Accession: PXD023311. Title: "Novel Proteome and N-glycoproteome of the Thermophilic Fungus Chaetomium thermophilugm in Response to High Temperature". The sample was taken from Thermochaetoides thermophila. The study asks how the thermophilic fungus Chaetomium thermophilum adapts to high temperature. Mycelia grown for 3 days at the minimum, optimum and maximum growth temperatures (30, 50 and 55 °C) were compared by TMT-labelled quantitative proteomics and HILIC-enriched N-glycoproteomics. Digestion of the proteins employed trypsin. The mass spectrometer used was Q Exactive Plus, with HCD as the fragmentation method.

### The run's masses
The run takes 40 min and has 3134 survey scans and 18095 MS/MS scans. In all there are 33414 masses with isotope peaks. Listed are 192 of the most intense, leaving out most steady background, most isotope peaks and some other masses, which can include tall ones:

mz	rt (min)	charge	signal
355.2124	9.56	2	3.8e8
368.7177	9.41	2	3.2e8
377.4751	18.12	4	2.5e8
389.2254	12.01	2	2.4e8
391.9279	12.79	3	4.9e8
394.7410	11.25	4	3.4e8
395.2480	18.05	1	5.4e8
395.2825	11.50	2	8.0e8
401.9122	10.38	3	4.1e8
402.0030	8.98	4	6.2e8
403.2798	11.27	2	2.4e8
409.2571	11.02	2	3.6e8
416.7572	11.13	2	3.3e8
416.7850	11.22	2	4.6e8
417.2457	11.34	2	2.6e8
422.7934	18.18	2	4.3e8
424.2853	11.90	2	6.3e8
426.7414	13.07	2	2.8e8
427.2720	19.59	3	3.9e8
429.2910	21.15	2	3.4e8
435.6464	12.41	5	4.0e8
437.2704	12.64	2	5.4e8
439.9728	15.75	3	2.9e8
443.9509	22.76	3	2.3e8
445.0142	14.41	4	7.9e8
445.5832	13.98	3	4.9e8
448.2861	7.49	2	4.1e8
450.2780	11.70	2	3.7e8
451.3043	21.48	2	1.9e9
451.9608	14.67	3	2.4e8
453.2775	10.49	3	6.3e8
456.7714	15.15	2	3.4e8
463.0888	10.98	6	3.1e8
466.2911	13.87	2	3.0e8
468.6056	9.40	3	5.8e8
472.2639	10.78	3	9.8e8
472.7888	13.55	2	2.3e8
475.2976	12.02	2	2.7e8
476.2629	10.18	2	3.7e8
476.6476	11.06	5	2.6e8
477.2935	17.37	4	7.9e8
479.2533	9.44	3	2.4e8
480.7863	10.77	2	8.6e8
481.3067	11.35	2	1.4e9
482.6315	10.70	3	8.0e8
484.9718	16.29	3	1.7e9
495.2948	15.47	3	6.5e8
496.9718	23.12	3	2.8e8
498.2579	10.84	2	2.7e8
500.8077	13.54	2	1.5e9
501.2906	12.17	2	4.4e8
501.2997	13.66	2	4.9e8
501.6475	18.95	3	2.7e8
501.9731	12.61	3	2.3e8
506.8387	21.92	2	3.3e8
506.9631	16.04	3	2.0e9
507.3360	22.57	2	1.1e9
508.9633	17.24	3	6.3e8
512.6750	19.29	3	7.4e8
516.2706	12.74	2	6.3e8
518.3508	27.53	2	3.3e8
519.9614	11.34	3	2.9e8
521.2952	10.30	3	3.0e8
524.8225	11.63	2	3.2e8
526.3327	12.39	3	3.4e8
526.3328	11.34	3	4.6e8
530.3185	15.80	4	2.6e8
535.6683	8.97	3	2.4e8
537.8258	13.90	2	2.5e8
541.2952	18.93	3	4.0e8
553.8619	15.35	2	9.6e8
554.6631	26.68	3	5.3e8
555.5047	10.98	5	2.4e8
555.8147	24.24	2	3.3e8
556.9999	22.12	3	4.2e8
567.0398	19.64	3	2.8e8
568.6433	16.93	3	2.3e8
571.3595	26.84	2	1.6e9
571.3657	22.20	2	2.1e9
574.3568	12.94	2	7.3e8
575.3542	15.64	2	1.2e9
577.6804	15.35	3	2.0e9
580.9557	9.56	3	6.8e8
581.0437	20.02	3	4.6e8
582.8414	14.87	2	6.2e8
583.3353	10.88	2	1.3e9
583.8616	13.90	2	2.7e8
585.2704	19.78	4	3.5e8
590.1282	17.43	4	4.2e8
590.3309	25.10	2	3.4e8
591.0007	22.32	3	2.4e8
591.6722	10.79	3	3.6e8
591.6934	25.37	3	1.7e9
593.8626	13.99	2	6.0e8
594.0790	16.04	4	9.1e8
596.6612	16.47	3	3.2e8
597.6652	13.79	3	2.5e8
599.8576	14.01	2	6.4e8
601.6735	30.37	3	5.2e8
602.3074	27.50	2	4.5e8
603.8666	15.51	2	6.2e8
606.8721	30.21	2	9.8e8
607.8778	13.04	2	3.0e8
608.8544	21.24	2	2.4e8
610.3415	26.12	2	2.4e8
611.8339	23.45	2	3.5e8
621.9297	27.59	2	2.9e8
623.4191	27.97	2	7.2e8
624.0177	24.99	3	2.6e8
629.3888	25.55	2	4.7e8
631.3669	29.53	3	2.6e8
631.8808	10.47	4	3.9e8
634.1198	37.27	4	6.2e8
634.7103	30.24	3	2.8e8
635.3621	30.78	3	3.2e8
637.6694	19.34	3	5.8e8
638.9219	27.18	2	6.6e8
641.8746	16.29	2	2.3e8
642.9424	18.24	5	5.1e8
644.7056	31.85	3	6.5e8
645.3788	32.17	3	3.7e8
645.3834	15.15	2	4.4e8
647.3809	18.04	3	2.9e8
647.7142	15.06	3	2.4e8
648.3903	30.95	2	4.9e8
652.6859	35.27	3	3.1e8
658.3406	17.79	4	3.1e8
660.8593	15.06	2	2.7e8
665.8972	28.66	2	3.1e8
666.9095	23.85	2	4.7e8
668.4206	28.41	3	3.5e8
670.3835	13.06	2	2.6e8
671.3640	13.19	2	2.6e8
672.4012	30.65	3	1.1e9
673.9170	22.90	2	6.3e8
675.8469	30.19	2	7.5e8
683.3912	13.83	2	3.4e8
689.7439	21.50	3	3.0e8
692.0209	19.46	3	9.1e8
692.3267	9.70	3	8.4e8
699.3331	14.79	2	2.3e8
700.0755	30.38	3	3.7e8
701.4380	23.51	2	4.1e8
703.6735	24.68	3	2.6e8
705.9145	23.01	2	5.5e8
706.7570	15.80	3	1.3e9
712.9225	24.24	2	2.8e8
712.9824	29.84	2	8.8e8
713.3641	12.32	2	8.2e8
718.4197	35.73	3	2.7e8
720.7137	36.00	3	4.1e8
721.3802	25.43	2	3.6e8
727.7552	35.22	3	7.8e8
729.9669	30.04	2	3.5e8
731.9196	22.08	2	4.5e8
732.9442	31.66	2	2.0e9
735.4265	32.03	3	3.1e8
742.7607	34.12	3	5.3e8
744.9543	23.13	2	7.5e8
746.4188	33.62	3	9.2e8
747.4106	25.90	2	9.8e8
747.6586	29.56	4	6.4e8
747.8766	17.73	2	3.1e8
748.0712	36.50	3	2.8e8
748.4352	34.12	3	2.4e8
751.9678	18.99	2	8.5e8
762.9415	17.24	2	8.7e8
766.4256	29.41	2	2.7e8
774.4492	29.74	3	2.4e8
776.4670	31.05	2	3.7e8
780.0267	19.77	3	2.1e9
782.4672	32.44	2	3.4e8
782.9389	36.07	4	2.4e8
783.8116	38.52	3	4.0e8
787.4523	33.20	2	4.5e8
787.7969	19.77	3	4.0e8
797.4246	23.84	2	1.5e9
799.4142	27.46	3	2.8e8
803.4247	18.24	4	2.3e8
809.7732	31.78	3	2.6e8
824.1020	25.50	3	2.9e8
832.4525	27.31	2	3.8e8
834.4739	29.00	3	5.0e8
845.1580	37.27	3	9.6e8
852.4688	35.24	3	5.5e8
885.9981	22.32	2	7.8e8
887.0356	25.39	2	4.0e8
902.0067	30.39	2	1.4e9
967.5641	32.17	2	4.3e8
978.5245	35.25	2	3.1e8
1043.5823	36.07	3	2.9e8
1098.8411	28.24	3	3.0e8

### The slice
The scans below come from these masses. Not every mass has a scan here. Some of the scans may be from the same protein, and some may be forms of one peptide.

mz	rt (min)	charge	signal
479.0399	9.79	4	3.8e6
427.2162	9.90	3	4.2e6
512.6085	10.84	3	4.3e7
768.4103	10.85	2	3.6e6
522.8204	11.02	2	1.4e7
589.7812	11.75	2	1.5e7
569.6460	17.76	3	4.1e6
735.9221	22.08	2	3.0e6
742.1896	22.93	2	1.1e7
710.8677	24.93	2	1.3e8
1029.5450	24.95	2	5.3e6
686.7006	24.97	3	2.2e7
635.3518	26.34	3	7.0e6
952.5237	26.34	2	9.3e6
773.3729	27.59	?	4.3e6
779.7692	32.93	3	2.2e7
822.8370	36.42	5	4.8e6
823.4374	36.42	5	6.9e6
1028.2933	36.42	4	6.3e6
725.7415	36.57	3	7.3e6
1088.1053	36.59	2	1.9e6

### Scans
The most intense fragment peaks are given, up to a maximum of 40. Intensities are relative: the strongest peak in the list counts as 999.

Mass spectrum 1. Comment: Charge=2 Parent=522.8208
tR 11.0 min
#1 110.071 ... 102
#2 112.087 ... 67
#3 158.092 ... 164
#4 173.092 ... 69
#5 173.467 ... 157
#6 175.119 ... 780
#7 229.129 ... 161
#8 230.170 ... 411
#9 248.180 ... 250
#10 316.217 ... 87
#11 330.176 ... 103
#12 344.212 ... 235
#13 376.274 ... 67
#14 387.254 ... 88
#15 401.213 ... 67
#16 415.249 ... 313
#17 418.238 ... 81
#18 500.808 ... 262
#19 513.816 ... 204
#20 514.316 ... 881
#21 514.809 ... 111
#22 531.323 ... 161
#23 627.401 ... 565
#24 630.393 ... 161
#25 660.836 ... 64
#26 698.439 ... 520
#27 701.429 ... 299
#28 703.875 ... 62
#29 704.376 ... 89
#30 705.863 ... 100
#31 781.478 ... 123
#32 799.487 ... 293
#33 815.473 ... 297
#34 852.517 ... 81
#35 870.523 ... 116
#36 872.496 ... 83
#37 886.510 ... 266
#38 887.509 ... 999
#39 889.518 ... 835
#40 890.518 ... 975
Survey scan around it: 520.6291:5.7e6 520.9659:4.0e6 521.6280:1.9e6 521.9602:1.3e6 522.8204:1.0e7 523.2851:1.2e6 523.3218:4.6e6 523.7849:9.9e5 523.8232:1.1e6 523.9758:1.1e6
Likeliest peptide: [TMT6plex]-NAVIATAR (confidence 0.99)
Ions assigned: [(112.087, "imm R-NH3"), (158.092, "y1-NH3"), (173.092, "internal-AT"), (175.119, "y1"), (229.129, "y2-NH3"), (230.170, "cleaved tag"), (316.217, "a1"), (330.176, "y3-NH3"), (344.212, "b1"), (387.254, "a2"), (401.213, "y4-NH3"), (415.249, "b2"), (418.238, "y4"), (513.816, "precursor-H2O^2"), (514.316, "b3"), (531.323, "y5"), (627.401, "b4"), (630.393, "y6"), (698.439, "b5"), (701.429, "y7"), (781.478, "b6-H2O"), (799.487, "b6"), (852.517, "b7-H2O"), (870.523, "b7")]

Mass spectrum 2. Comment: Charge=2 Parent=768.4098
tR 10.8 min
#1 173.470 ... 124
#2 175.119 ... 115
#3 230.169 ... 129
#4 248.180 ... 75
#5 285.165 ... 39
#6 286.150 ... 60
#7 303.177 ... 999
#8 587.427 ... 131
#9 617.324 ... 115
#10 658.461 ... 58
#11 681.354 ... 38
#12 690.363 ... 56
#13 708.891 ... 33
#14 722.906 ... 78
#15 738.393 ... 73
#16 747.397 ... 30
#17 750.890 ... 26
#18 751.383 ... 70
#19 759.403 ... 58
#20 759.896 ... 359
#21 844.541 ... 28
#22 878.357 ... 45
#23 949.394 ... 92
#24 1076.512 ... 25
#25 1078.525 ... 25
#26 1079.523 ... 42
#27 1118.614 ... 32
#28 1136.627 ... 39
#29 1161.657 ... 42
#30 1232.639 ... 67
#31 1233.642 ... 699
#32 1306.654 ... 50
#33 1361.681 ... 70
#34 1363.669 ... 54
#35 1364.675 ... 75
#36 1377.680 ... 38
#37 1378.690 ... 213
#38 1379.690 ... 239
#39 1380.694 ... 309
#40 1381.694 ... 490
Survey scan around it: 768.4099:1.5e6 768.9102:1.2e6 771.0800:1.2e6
Likeliest peptide: [TMT6plex]-K[TMT6plex]AWC[Carbamidomethyl]NDQR (confidence 0.99)
Ions assigned: [(175.119, "y1"), (230.169, "cleaved tag"), (285.165, "y2-H2O"), (286.150, "y2-NH3"), (303.177, "y2"), (587.427, "b1"), (617.324, "b6^2"), (658.461, "b2"), (681.354, "b7^2"), (759.403, "precursor-H2O^2"), (759.896, "precursor-NH3^2"), (844.541, "b3"), (878.357, "y6"), (949.394, "y7"), (1118.614, "b5"), (1233.642, "b6")]

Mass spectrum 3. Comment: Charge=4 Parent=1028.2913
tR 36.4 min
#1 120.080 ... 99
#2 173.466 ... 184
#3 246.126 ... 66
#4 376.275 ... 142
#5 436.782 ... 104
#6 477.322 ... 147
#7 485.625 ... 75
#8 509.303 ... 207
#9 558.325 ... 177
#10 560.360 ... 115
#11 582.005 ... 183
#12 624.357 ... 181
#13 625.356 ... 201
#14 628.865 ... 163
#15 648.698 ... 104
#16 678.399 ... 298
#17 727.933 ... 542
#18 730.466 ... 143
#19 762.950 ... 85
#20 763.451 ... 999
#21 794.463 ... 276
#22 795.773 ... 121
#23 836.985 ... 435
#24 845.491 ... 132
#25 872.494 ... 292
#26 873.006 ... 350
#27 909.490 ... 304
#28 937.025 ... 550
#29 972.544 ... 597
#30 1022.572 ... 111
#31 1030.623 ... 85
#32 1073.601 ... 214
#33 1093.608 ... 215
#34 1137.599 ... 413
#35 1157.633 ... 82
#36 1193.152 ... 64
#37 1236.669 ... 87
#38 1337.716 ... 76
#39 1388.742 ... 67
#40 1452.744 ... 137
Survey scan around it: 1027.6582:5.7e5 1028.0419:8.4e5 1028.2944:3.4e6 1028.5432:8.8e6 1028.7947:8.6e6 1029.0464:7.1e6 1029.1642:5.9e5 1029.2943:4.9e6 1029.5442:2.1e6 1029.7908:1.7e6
Likeliest peptide: [TMT6plex]-GK[TMT6plex]LDGTPEVVAFAEALEQAC[Carbamidomethyl]IDTVDIDGIM[Oxidation]TK[TMT6plex] (confidence 0.99)
Ions assigned: [(120.080, "imm F"), (376.275, "y1"), (436.782, "b4^2"), (477.322, "y2"), (560.360, "y3-CH4SO"), (624.357, "y3"), (628.865, "b8^2"), (678.399, "b9^2"), (727.933, "b10^2"), (730.466, "y5-CH4SO"), (763.451, "b11^2"), (794.463, "y5"), (836.985, "b12^2"), (845.491, "y6-CH4SO"), (909.490, "y6"), (937.025, "b14^2"), (972.544, "b15^2"), (1022.572, "y7"), (1030.623, "b6"), (1073.601, "y8-CH4SO"), (1093.608, "b17^2"), (1137.599, "y8"), (1157.633, "b18^2"), (1193.152, "b19^2"), (1236.669, "y9"), (1337.716, "y10"), (1388.742, "y11-CH4SO"), (1452.744, "y11")]

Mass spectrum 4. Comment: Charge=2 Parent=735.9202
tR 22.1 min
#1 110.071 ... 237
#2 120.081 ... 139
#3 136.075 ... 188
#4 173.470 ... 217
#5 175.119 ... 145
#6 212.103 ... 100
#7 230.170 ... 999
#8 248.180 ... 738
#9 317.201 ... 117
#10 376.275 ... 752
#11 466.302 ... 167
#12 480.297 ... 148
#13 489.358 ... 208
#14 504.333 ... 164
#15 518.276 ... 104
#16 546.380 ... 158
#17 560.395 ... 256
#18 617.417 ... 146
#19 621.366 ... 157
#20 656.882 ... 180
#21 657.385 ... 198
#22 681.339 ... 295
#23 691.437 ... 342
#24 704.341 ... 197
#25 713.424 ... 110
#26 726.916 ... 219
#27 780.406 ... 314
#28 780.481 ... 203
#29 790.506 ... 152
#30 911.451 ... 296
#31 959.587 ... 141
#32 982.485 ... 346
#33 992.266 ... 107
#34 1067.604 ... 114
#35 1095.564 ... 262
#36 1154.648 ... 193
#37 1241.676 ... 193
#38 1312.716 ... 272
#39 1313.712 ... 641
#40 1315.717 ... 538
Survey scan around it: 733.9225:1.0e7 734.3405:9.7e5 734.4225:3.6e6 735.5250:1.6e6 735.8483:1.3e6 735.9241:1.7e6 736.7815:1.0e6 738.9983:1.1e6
Likeliest peptide: [TMT6plex]-SSGGYVMALK[TMT6plex] (confidence 0.99)
Ions assigned: [(136.075, "imm Y"), (230.170, "cleaved tag"), (317.201, "b1"), (376.275, "y1"), (489.358, "y2"), (518.276, "b4"), (560.395, "y3"), (681.339, "b5"), (691.437, "y4"), (726.916, "precursor-H2O^2"), (780.406, "b6"), (790.506, "y5"), (911.451, "b7"), (982.485, "b8"), (1067.604, "y8"), (1095.564, "b9"), (1154.648, "y9")]

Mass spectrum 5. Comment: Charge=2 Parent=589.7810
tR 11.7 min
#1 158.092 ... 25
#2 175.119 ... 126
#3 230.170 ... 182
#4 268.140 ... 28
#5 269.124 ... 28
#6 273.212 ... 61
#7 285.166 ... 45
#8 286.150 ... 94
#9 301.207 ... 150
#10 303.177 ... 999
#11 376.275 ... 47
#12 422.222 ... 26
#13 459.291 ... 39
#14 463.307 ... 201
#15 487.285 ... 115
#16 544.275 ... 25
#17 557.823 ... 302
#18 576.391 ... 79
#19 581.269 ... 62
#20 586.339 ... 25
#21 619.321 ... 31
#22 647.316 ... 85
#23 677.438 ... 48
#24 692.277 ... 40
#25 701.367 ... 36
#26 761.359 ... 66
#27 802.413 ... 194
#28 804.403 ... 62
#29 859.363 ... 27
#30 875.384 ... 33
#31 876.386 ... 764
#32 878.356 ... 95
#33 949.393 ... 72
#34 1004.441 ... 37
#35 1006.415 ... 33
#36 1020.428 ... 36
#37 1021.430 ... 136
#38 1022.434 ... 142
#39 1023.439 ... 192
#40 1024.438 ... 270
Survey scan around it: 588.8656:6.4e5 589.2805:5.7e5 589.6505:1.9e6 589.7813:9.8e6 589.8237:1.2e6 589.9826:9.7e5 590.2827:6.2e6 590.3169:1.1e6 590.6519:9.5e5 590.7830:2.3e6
Relative to scan 2, the neutral mass is about 357.26 Da lighter. Recurring here: scan 2's y1, y2 and y6. Moved by the same mass: that scan's b2 to 301.207 (b1 here), b3 to 487.285 (b2 here), b5 to 761.359 (b4 here), b6 to 876.386 (b5 here).
Likeliest peptide: [TMT6plex]-AWC[Carbamidomethyl]NDQR (confidence 0.99)
Ions assigned: [(158.092, "y1-NH3"), (175.119, "y1"), (230.170, "cleaved tag"), (273.212, "a1"), (285.166, "y2-H2O"), (286.150, "y2-NH3"), (301.207, "b1"), (303.177, "y2"), (459.291, "a2"), (487.285, "b2"), (581.269, "precursor-NH3^2"), (619.321, "a3"), (647.316, "b3"), (692.277, "y5"), (761.359, "b4"), (859.363, "b5-NH3"), (876.386, "b5"), (878.356, "y6"), (1004.441, "b6")]

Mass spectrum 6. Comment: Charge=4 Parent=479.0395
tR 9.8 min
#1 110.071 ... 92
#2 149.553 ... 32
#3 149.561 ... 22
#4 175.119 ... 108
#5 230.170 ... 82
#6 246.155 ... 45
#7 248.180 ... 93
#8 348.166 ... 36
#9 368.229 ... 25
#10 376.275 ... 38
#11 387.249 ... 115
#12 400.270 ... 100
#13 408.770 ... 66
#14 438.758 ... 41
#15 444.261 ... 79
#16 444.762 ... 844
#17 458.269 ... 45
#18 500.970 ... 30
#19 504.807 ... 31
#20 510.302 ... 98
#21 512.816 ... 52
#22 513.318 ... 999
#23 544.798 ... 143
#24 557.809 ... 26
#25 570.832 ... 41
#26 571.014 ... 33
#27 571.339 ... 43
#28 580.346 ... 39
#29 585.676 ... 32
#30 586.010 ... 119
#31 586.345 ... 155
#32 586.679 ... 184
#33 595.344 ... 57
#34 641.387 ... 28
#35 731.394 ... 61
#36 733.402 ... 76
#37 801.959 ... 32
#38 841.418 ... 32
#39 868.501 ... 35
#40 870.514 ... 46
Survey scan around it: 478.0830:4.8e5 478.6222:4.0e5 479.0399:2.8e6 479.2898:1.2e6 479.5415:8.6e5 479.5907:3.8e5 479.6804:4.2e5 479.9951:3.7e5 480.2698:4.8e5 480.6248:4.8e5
Likeliest peptide: [TMT6plex]-K[TMT6plex]ADDPEGK[TMT6plex]PIR (confidence 0.99)
Ions assigned: [(175.119, "y1"), (230.170, "cleaved tag"), (368.229, "y3-NH3"), (387.249, "b3^2"), (400.270, "y5^2"), (444.762, "b4^2"), (504.807, "y7-NH3^2"), (510.302, "b8^3"), (513.318, "y7^2"), (557.809, "b6^2"), (570.832, "y8^2"), (580.346, "b10^3"), (870.514, "b4-H2O")]

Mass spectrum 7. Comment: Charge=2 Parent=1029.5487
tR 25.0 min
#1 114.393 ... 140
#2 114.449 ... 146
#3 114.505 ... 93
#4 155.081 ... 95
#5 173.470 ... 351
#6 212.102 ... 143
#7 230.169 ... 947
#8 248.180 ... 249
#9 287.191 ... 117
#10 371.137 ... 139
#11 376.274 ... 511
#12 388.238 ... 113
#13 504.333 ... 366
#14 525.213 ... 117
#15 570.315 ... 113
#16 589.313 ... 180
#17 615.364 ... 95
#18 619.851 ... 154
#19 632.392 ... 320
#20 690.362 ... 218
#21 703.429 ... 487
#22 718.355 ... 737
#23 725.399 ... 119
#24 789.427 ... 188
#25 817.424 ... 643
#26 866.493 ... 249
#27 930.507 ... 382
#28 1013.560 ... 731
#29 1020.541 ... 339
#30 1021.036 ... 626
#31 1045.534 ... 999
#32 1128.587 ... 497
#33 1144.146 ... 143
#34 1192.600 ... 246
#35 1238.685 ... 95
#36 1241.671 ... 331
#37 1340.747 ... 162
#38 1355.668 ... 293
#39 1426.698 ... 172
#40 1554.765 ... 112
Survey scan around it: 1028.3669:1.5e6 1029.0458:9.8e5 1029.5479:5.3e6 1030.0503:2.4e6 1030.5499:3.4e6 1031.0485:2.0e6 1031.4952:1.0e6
Likeliest peptide: [TMT6plex]-GTSNEVIDFYAQQK[TMT6plex] (confidence 0.99)
Ions assigned: [(230.169, "cleaved tag"), (287.191, "b1"), (376.274, "y1"), (388.238, "b2"), (504.333, "y2"), (589.313, "b4"), (615.364, "y3-NH3"), (632.392, "y3"), (690.362, "a5"), (703.429, "y4"), (718.355, "b5"), (789.427, "a6"), (817.424, "b6"), (866.493, "y5"), (930.507, "b7"), (1013.560, "y6"), (1020.541, "precursor-H2O^2"), (1021.036, "precursor-NH3^2"), (1045.534, "b8"), (1128.587, "y7"), (1192.600, "b9"), (1241.671, "y8"), (1340.747, "y9"), (1355.668, "b10"), (1426.698, "b11"), (1554.765, "b12")]

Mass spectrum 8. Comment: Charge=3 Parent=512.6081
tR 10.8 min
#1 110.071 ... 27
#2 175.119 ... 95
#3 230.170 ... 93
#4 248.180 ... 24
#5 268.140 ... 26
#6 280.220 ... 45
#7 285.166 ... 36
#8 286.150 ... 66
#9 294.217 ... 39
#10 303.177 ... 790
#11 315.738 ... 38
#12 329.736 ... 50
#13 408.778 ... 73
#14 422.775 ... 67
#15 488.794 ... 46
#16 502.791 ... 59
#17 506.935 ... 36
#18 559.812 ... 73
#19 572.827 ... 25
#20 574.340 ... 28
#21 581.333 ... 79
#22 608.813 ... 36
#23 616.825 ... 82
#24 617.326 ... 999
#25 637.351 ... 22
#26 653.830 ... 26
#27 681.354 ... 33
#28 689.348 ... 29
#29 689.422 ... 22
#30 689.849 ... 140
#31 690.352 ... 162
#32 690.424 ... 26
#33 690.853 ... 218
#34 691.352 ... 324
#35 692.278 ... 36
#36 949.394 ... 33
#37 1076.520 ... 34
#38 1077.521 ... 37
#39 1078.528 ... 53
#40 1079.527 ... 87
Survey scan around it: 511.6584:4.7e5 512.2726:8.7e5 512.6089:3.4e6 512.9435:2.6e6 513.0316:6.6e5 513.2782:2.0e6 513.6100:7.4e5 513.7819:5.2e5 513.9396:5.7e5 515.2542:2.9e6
Same neutral mass as scan 2, in a different charge state and at about the same time. Recurring here: that scan's b6^2, b7^2, y1, y2 and y7.
Likeliest peptide: [TMT6plex]-K[TMT6plex]AWC[Carbamidomethyl]NDQR (confidence 0.99)
Ions assigned: [(175.119, "y1"), (230.170, "cleaved tag"), (285.166, "y2-H2O"), (286.150, "y2-NH3"), (294.217, "b1^2"), (303.177, "y2"), (329.736, "b2^2"), (422.775, "b3^2"), (502.791, "b4^2"), (506.935, "precursor-NH3^3"), (559.812, "b5^2"), (608.813, "b6-NH3^2"), (617.326, "b6^2"), (681.354, "b7^2"), (692.278, "y5"), (949.394, "y7")]

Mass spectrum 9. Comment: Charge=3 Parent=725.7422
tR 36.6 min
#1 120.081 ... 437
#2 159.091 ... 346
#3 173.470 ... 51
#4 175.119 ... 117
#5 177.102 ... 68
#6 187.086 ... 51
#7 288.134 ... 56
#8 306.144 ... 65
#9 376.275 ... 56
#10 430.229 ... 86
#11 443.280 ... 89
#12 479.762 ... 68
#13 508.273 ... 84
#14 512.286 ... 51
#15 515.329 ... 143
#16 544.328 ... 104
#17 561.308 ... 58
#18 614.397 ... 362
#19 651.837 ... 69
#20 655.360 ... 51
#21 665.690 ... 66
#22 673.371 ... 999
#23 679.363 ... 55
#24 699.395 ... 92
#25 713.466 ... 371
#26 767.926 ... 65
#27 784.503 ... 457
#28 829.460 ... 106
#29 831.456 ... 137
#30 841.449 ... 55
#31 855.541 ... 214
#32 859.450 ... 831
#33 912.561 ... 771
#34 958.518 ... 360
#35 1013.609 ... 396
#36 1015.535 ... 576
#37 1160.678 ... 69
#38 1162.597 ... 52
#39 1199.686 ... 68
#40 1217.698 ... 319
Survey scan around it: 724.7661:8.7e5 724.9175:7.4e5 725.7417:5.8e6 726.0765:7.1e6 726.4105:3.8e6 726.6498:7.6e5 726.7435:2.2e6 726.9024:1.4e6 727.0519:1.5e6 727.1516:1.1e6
Likeliest peptide: [TMT6plex]-NVTEWVGFTGAAVVNILR (confidence 0.99)
Ions assigned: [(120.081, "imm F"), (159.091, "imm W"), (175.119, "y1"), (288.134, "internal-GFT-H2O"), (306.144, "internal-GFT"), (443.280, "b2"), (515.329, "y4"), (544.328, "b3"), (614.397, "y5"), (655.360, "b4-H2O"), (673.371, "b4"), (713.466, "y6"), (784.503, "y7"), (831.456, "a5"), (855.541, "y8"), (859.450, "b5"), (912.561, "y9"), (958.518, "b6"), (1013.609, "y10"), (1015.535, "b7"), (1160.678, "y11"), (1199.686, "y12-H2O"), (1217.698, "y12")]

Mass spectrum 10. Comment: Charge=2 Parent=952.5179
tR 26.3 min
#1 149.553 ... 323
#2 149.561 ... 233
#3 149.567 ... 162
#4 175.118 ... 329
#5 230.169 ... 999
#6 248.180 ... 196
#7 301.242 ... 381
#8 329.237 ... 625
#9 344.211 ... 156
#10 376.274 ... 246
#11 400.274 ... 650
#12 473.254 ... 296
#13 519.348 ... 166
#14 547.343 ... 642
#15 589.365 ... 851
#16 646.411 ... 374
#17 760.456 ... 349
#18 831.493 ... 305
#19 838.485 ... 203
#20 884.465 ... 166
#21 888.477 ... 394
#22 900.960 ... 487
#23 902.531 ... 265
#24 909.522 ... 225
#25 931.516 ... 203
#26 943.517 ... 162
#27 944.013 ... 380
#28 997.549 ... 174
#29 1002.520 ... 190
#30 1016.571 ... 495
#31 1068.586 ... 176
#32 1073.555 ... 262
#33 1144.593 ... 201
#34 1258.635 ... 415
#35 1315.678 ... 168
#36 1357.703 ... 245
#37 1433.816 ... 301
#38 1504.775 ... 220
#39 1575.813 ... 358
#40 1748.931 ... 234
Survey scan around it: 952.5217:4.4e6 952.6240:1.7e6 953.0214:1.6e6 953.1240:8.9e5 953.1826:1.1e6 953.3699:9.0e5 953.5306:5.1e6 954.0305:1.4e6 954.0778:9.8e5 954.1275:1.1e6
Likeliest peptide: [TMT6plex]-VAFVNAANPSDSLTLR (confidence 0.90)
Ions assigned: [(175.118, "y1"), (230.169, "cleaved tag"), (301.242, "a1"), (329.237, "b1"), (400.274, "b2"), (519.348, "a3"), (547.343, "b3"), (589.365, "y5"), (646.411, "b4"), (760.456, "b5"), (831.493, "b6"), (888.477, "y8"), (902.531, "b7"), (943.517, "precursor-H2O^2"), (944.013, "precursor-NH3^2"), (1002.520, "y9"), (1016.571, "b8"), (1073.555, "y10"), (1144.593, "y11"), (1258.635, "y12"), (1315.678, "b11"), (1357.703, "y13"), (1504.775, "y14"), (1575.813, "y15")]

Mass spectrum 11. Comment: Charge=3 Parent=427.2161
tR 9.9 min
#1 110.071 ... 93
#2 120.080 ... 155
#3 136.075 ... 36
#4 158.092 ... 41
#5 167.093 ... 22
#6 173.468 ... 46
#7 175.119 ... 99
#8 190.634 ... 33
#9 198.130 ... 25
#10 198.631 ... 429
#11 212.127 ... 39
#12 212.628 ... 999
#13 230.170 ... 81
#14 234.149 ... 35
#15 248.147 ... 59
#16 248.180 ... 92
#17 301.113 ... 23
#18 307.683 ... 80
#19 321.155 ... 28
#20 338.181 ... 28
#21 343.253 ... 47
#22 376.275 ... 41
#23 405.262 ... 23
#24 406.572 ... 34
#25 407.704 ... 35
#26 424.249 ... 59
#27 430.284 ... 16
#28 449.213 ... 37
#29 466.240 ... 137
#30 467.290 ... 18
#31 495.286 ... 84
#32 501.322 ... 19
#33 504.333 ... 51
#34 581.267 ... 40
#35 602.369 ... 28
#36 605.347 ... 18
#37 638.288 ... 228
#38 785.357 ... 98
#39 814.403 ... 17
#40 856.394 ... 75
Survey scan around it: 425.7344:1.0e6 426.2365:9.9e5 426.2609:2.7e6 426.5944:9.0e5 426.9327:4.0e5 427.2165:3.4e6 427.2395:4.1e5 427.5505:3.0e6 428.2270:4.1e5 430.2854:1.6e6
Likeliest peptide: [TMT6plex]-H[Carbamidomethyl]AFGDQYR (confidence 0.90)
Ions assigned: [(110.071, "imm H"), (120.080, "imm F"), (136.075, "imm Y"), (158.092, "y1-NH3"), (175.119, "y1"), (212.628, "b1^2"), (230.170, "cleaved tag"), (248.147, "b2^2"), (301.113, "internal-GDQ"), (321.155, "y2-NH3"), (338.181, "y2"), (407.704, "b5^2"), (424.249, "b1"), (449.213, "y3-NH3"), (466.240, "y3"), (467.290, "a2"), (495.286, "b2"), (581.267, "y4"), (638.288, "y5"), (785.357, "y6"), (814.403, "b5"), (856.394, "y7")]

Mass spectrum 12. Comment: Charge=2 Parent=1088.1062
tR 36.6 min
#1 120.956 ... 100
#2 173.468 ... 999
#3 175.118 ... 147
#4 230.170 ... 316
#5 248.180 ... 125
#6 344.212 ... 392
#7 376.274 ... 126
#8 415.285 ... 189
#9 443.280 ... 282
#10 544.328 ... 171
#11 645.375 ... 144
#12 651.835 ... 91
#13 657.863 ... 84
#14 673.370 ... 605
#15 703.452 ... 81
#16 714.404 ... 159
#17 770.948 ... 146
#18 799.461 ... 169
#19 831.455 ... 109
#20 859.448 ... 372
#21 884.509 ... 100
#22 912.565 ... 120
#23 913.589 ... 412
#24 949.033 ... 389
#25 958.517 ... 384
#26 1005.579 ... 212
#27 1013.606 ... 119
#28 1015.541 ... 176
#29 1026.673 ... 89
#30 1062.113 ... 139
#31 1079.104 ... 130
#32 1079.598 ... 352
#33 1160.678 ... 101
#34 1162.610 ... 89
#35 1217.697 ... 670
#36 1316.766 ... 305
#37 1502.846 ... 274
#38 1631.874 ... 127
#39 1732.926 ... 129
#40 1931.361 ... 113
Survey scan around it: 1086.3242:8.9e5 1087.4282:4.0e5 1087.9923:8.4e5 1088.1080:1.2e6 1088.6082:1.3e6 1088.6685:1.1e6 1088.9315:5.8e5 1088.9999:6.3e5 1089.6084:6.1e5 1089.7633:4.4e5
Same neutral mass as scan 9, in a different charge state and at about the same time. Recurring here: that scan's b5, b6, b7, y1, y9, y10, y11 and y12.
Likeliest peptide: [TMT6plex]-NVTEWVGFTGAAVVNILR (confidence 0.99)
Ions assigned: [(175.118, "y1"), (230.170, "cleaved tag"), (344.212, "b1"), (415.285, "a2"), (443.280, "b2"), (544.328, "b3"), (645.375, "a4"), (673.370, "b4"), (831.455, "a5"), (859.448, "b5"), (912.565, "y9"), (958.517, "b6"), (1013.606, "y10"), (1015.541, "b7"), (1079.104, "precursor-H2O^2"), (1079.598, "precursor-NH3^2"), (1160.678, "y11"), (1162.610, "b8"), (1217.697, "y12"), (1316.766, "y13"), (1502.846, "y14"), (1631.874, "y15"), (1732.926, "y16")]

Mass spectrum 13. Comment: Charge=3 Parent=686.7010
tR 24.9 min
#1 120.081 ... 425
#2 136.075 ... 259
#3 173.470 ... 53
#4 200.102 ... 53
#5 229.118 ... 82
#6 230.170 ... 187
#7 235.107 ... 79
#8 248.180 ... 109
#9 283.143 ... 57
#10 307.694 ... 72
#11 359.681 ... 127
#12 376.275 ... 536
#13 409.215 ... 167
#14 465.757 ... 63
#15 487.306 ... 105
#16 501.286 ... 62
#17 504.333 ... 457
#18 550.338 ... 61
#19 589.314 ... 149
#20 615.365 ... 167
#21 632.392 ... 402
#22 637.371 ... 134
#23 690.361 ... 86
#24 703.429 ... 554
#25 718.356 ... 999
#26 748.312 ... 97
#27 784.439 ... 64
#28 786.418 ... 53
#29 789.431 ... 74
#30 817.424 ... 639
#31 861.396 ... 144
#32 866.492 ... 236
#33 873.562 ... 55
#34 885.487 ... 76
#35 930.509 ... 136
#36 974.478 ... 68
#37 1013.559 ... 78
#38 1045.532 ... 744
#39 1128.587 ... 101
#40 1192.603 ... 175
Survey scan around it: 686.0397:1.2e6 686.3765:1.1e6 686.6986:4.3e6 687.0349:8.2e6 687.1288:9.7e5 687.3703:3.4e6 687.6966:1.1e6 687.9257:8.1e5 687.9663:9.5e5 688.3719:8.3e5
The same neutral mass as scan 7, in a different charge state and at about the same time. Shared peaks include that scan's b9, y1, y2, y3, y4, y5, y6 and y7.
Likeliest peptide: [TMT6plex]-GTSNEVIDFYAQQK[TMT6plex] (confidence 0.99)
Ions assigned: [(120.081, "imm F"), (136.075, "imm Y"), (200.102, "internal-AQ"), (229.118, "internal-EV"), (230.170, "cleaved tag"), (235.107, "internal-YA"), (376.275, "y1"), (487.306, "y2-NH3"), (504.333, "y2"), (589.314, "b4"), (615.365, "y3-NH3"), (632.392, "y3"), (690.361, "a5"), (703.429, "y4"), (718.356, "b5"), (789.431, "a6"), (817.424, "b6"), (866.492, "y5"), (930.509, "b7"), (1013.559, "y6"), (1045.532, "b8"), (1128.587, "y7"), (1192.603, "b9")]

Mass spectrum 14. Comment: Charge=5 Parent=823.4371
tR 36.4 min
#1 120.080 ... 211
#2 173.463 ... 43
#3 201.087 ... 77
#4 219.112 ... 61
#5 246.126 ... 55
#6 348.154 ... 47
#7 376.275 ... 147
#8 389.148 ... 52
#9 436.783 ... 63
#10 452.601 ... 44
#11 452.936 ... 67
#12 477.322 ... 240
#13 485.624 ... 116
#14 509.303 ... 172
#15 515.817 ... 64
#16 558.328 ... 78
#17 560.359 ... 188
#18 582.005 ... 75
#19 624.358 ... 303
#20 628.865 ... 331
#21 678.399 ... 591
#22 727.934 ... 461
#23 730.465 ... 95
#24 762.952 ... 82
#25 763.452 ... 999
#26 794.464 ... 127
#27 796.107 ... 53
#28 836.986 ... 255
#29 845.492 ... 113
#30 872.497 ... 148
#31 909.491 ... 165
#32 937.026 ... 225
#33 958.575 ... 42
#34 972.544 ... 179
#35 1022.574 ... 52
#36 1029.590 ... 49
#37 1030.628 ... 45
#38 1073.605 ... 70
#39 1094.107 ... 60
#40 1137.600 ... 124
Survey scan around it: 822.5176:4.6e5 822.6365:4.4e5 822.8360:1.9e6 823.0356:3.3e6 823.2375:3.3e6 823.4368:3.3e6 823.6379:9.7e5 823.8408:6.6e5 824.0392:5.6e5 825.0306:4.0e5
Likeliest peptide: [TMT6plex]-GK[TMT6plex]LDGTPEVVAFAEALEQAC[Carbamidomethyl]IDTVDIDGIM[Oxidation]TK[TMT6plex] picked at isotope +3 (confidence 0.95)
Ions assigned: [(120.080, "imm F"), (201.087, "internal-AE"), (219.112, "internal-AF"), (348.154, "internal-FAE"), (376.275, "y1"), (389.148, "internal-C[Carbamidomethyl]ID"), (436.783, "b4^2"), (477.322, "y2"), (515.817, "b6^2"), (560.359, "y3-CH4SO"), (624.358, "y3"), (628.865, "b8^2"), (678.399, "b9^2"), (727.934, "b10^2"), (730.465, "y5-CH4SO"), (763.452, "b11^2"), (794.464, "y5"), (836.986, "b12^2"), (845.492, "y6-CH4SO"), (872.497, "b13^2"), (909.491, "y6"), (937.026, "b14^2"), (958.575, "y7-CH4SO"), (972.544, "b15^2"), (1022.574, "y7"), (1030.628, "b6"), (1073.605, "y8-CH4SO"), (1137.600, "y8")]

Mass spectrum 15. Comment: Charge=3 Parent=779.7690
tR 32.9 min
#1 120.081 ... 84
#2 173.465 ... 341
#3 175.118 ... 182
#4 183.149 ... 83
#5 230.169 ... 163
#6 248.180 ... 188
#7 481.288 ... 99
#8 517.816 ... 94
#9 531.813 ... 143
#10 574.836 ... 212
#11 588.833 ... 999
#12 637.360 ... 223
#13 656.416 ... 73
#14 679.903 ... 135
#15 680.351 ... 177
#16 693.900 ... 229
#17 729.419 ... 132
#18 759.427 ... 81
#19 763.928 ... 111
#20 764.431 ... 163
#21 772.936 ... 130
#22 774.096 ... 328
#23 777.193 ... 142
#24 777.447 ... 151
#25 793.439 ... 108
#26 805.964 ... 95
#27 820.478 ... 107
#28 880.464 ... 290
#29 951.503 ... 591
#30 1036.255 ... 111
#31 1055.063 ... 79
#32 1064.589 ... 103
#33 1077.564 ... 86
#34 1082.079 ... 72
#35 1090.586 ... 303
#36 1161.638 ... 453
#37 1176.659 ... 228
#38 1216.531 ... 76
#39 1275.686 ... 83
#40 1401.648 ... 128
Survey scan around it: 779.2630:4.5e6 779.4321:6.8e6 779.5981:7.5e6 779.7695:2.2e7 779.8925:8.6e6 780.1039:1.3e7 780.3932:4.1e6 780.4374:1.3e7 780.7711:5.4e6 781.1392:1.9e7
Likeliest peptide: [TMT6plex]-GK[TMT6plex]ETSTNPIASIFAWTR (confidence 0.99)
Ions assigned: [(120.081, "imm F"), (175.118, "y1"), (230.169, "cleaved tag"), (481.288, "b5^2"), (531.813, "b6^2"), (588.833, "b7^2"), (637.360, "b8^2"), (680.351, "y5"), (693.900, "b9^2"), (729.419, "b10^2"), (763.928, "b11-H2O^2"), (764.431, "b11-H2O^2+i"), (772.936, "b11^2"), (774.096, "precursor-NH3^3"), (793.439, "y6"), (820.478, "b12-H2O^2"), (880.464, "y7"), (951.503, "y8"), (1064.589, "y9"), (1161.638, "y10"), (1176.659, "b7"), (1275.686, "y11")]

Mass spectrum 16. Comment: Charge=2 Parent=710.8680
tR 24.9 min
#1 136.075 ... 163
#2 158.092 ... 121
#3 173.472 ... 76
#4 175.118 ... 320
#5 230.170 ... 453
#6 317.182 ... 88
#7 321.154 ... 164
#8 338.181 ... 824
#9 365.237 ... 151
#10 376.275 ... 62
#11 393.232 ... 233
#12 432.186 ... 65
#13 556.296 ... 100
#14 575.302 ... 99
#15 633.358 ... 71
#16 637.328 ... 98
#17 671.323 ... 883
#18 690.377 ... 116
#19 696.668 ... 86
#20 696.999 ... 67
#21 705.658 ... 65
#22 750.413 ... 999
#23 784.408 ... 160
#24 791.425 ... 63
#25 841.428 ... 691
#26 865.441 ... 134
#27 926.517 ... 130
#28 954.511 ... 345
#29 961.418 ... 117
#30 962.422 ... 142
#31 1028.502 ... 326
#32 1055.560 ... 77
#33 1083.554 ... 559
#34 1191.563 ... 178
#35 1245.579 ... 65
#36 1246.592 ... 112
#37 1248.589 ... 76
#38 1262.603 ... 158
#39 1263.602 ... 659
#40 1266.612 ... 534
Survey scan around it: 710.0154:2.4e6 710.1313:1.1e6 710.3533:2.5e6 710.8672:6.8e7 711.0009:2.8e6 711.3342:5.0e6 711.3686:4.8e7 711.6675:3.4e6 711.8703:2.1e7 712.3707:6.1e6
Likeliest peptide: [TMT6plex]-YYDLGIEYR (confidence 0.99)
Ions assigned: [(136.075, "imm Y"), (158.092, "y1-NH3"), (175.118, "y1"), (230.170, "cleaved tag"), (321.154, "y2-NH3"), (338.181, "y2"), (365.237, "a1"), (393.232, "b1"), (556.296, "b2"), (637.328, "y5"), (671.323, "b3"), (750.413, "y6"), (784.408, "b4"), (841.428, "b5"), (865.441, "y7"), (926.517, "a6"), (954.511, "b6"), (1028.502, "y8"), (1055.560, "a7"), (1083.554, "b7")]

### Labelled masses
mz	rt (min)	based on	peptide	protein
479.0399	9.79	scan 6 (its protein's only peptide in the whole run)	[TMT6plex]-K[TMT6plex]ADDPEGK[TMT6plex]PIR	Uncharacterized protein (G0S2I7) (rests on one peptide)
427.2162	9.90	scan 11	[TMT6plex]-H[Carbamidomethyl]AFGDQYR	Isocitrate dehydrogenase [NADP] (G0S9K2)
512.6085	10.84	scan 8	[TMT6plex]-K[TMT6plex]AWC[Carbamidomethyl]NDQR	DUF7707 domain-containing protein (G0SCA5)
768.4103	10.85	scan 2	[TMT6plex]-K[TMT6plex]AWC[Carbamidomethyl]NDQR	DUF7707 domain-containing protein (G0SCA5)
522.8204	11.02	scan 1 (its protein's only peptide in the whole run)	[TMT6plex]-NAVIATAR	Protein farnesyltransferase subunit beta (G0SAH2) (rests on one peptide)
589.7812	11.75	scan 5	[TMT6plex]-AWC[Carbamidomethyl]NDQR	DUF7707 domain-containing protein (G0SCA5)
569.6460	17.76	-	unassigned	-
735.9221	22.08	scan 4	[TMT6plex]-SSGGYVMALK[TMT6plex]	Isocitrate dehydrogenase [NADP] (G0S9K2)
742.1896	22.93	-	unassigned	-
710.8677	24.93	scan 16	[TMT6plex]-YYDLGIEYR	Isocitrate dehydrogenase [NADP] (G0S9K2)
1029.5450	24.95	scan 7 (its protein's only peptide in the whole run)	[TMT6plex]-GTSNEVIDFYAQQK[TMT6plex]	Uncharacterized protein (G0SHS2) (rests on one peptide)
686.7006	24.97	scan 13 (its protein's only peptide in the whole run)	[TMT6plex]-GTSNEVIDFYAQQK[TMT6plex]	Uncharacterized protein (G0SHS2) (rests on one peptide)
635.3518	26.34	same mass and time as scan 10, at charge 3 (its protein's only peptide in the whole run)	[TMT6plex]-VAFVNAANPSDSLTLR	Uncharacterized protein (G0SDP5) (rests on one peptide)
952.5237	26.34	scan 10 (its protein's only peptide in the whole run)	[TMT6plex]-VAFVNAANPSDSLTLR	Uncharacterized protein (G0SDP5) (rests on one peptide)
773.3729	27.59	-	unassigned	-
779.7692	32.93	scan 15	[TMT6plex]-GK[TMT6plex]ETSTNPIASIFAWTR	Isocitrate dehydrogenase [NADP] (G0S9K2)
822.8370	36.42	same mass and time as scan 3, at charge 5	[TMT6plex]-GK[TMT6plex]LDGTPEVVAFAEALEQAC[Carbamidomethyl]IDTVDIDGIM[Oxidation]TK[TMT6plex]	Isocitrate dehydrogenase [NADP] (G0S9K2)
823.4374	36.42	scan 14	[TMT6plex]-GK[TMT6plex]LDGTPEVVAFAEALEQAC[Carbamidomethyl]IDTVDIDGIM[Oxidation]TK[TMT6plex] picked at isotope +3	Isocitrate dehydrogenase [NADP] (G0S9K2)
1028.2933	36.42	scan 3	[TMT6plex]-GK[TMT6plex]LDGTPEVVAFAEALEQAC[Carbamidomethyl]IDTVDIDGIM[Oxidation]TK[TMT6plex]	Isocitrate dehydrogenase [NADP] (G0S9K2)
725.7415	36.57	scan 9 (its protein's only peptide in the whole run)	[TMT6plex]-NVTEWVGFTGAAVVNILR	Ubiquinone biosynthesis protein (G0SB15) (rests on one peptide)
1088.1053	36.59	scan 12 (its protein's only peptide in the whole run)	[TMT6plex]-NVTEWVGFTGAAVVNILR	Ubiquinone biosynthesis protein (G0SB15) (rests on one peptide)

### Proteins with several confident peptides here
- Scans 2, 5 and 8: 2 peptides of DUF7707 domain-containing protein (CTHT_0056530, G0SCA5, Chaetomium thermophilum). These scans cover residues 34-41 of its 200 residues.
- Scans 3, 4, 11, 14, 15 and 16: 5 peptides of Isocitrate dehydrogenase [NADP] (CTHT_0046180, G0S9K2, Chaetomium thermophilum). These scans cover residues 110-118, 202-209, 329-338, 390-406 and 412-443 of its 482 residues.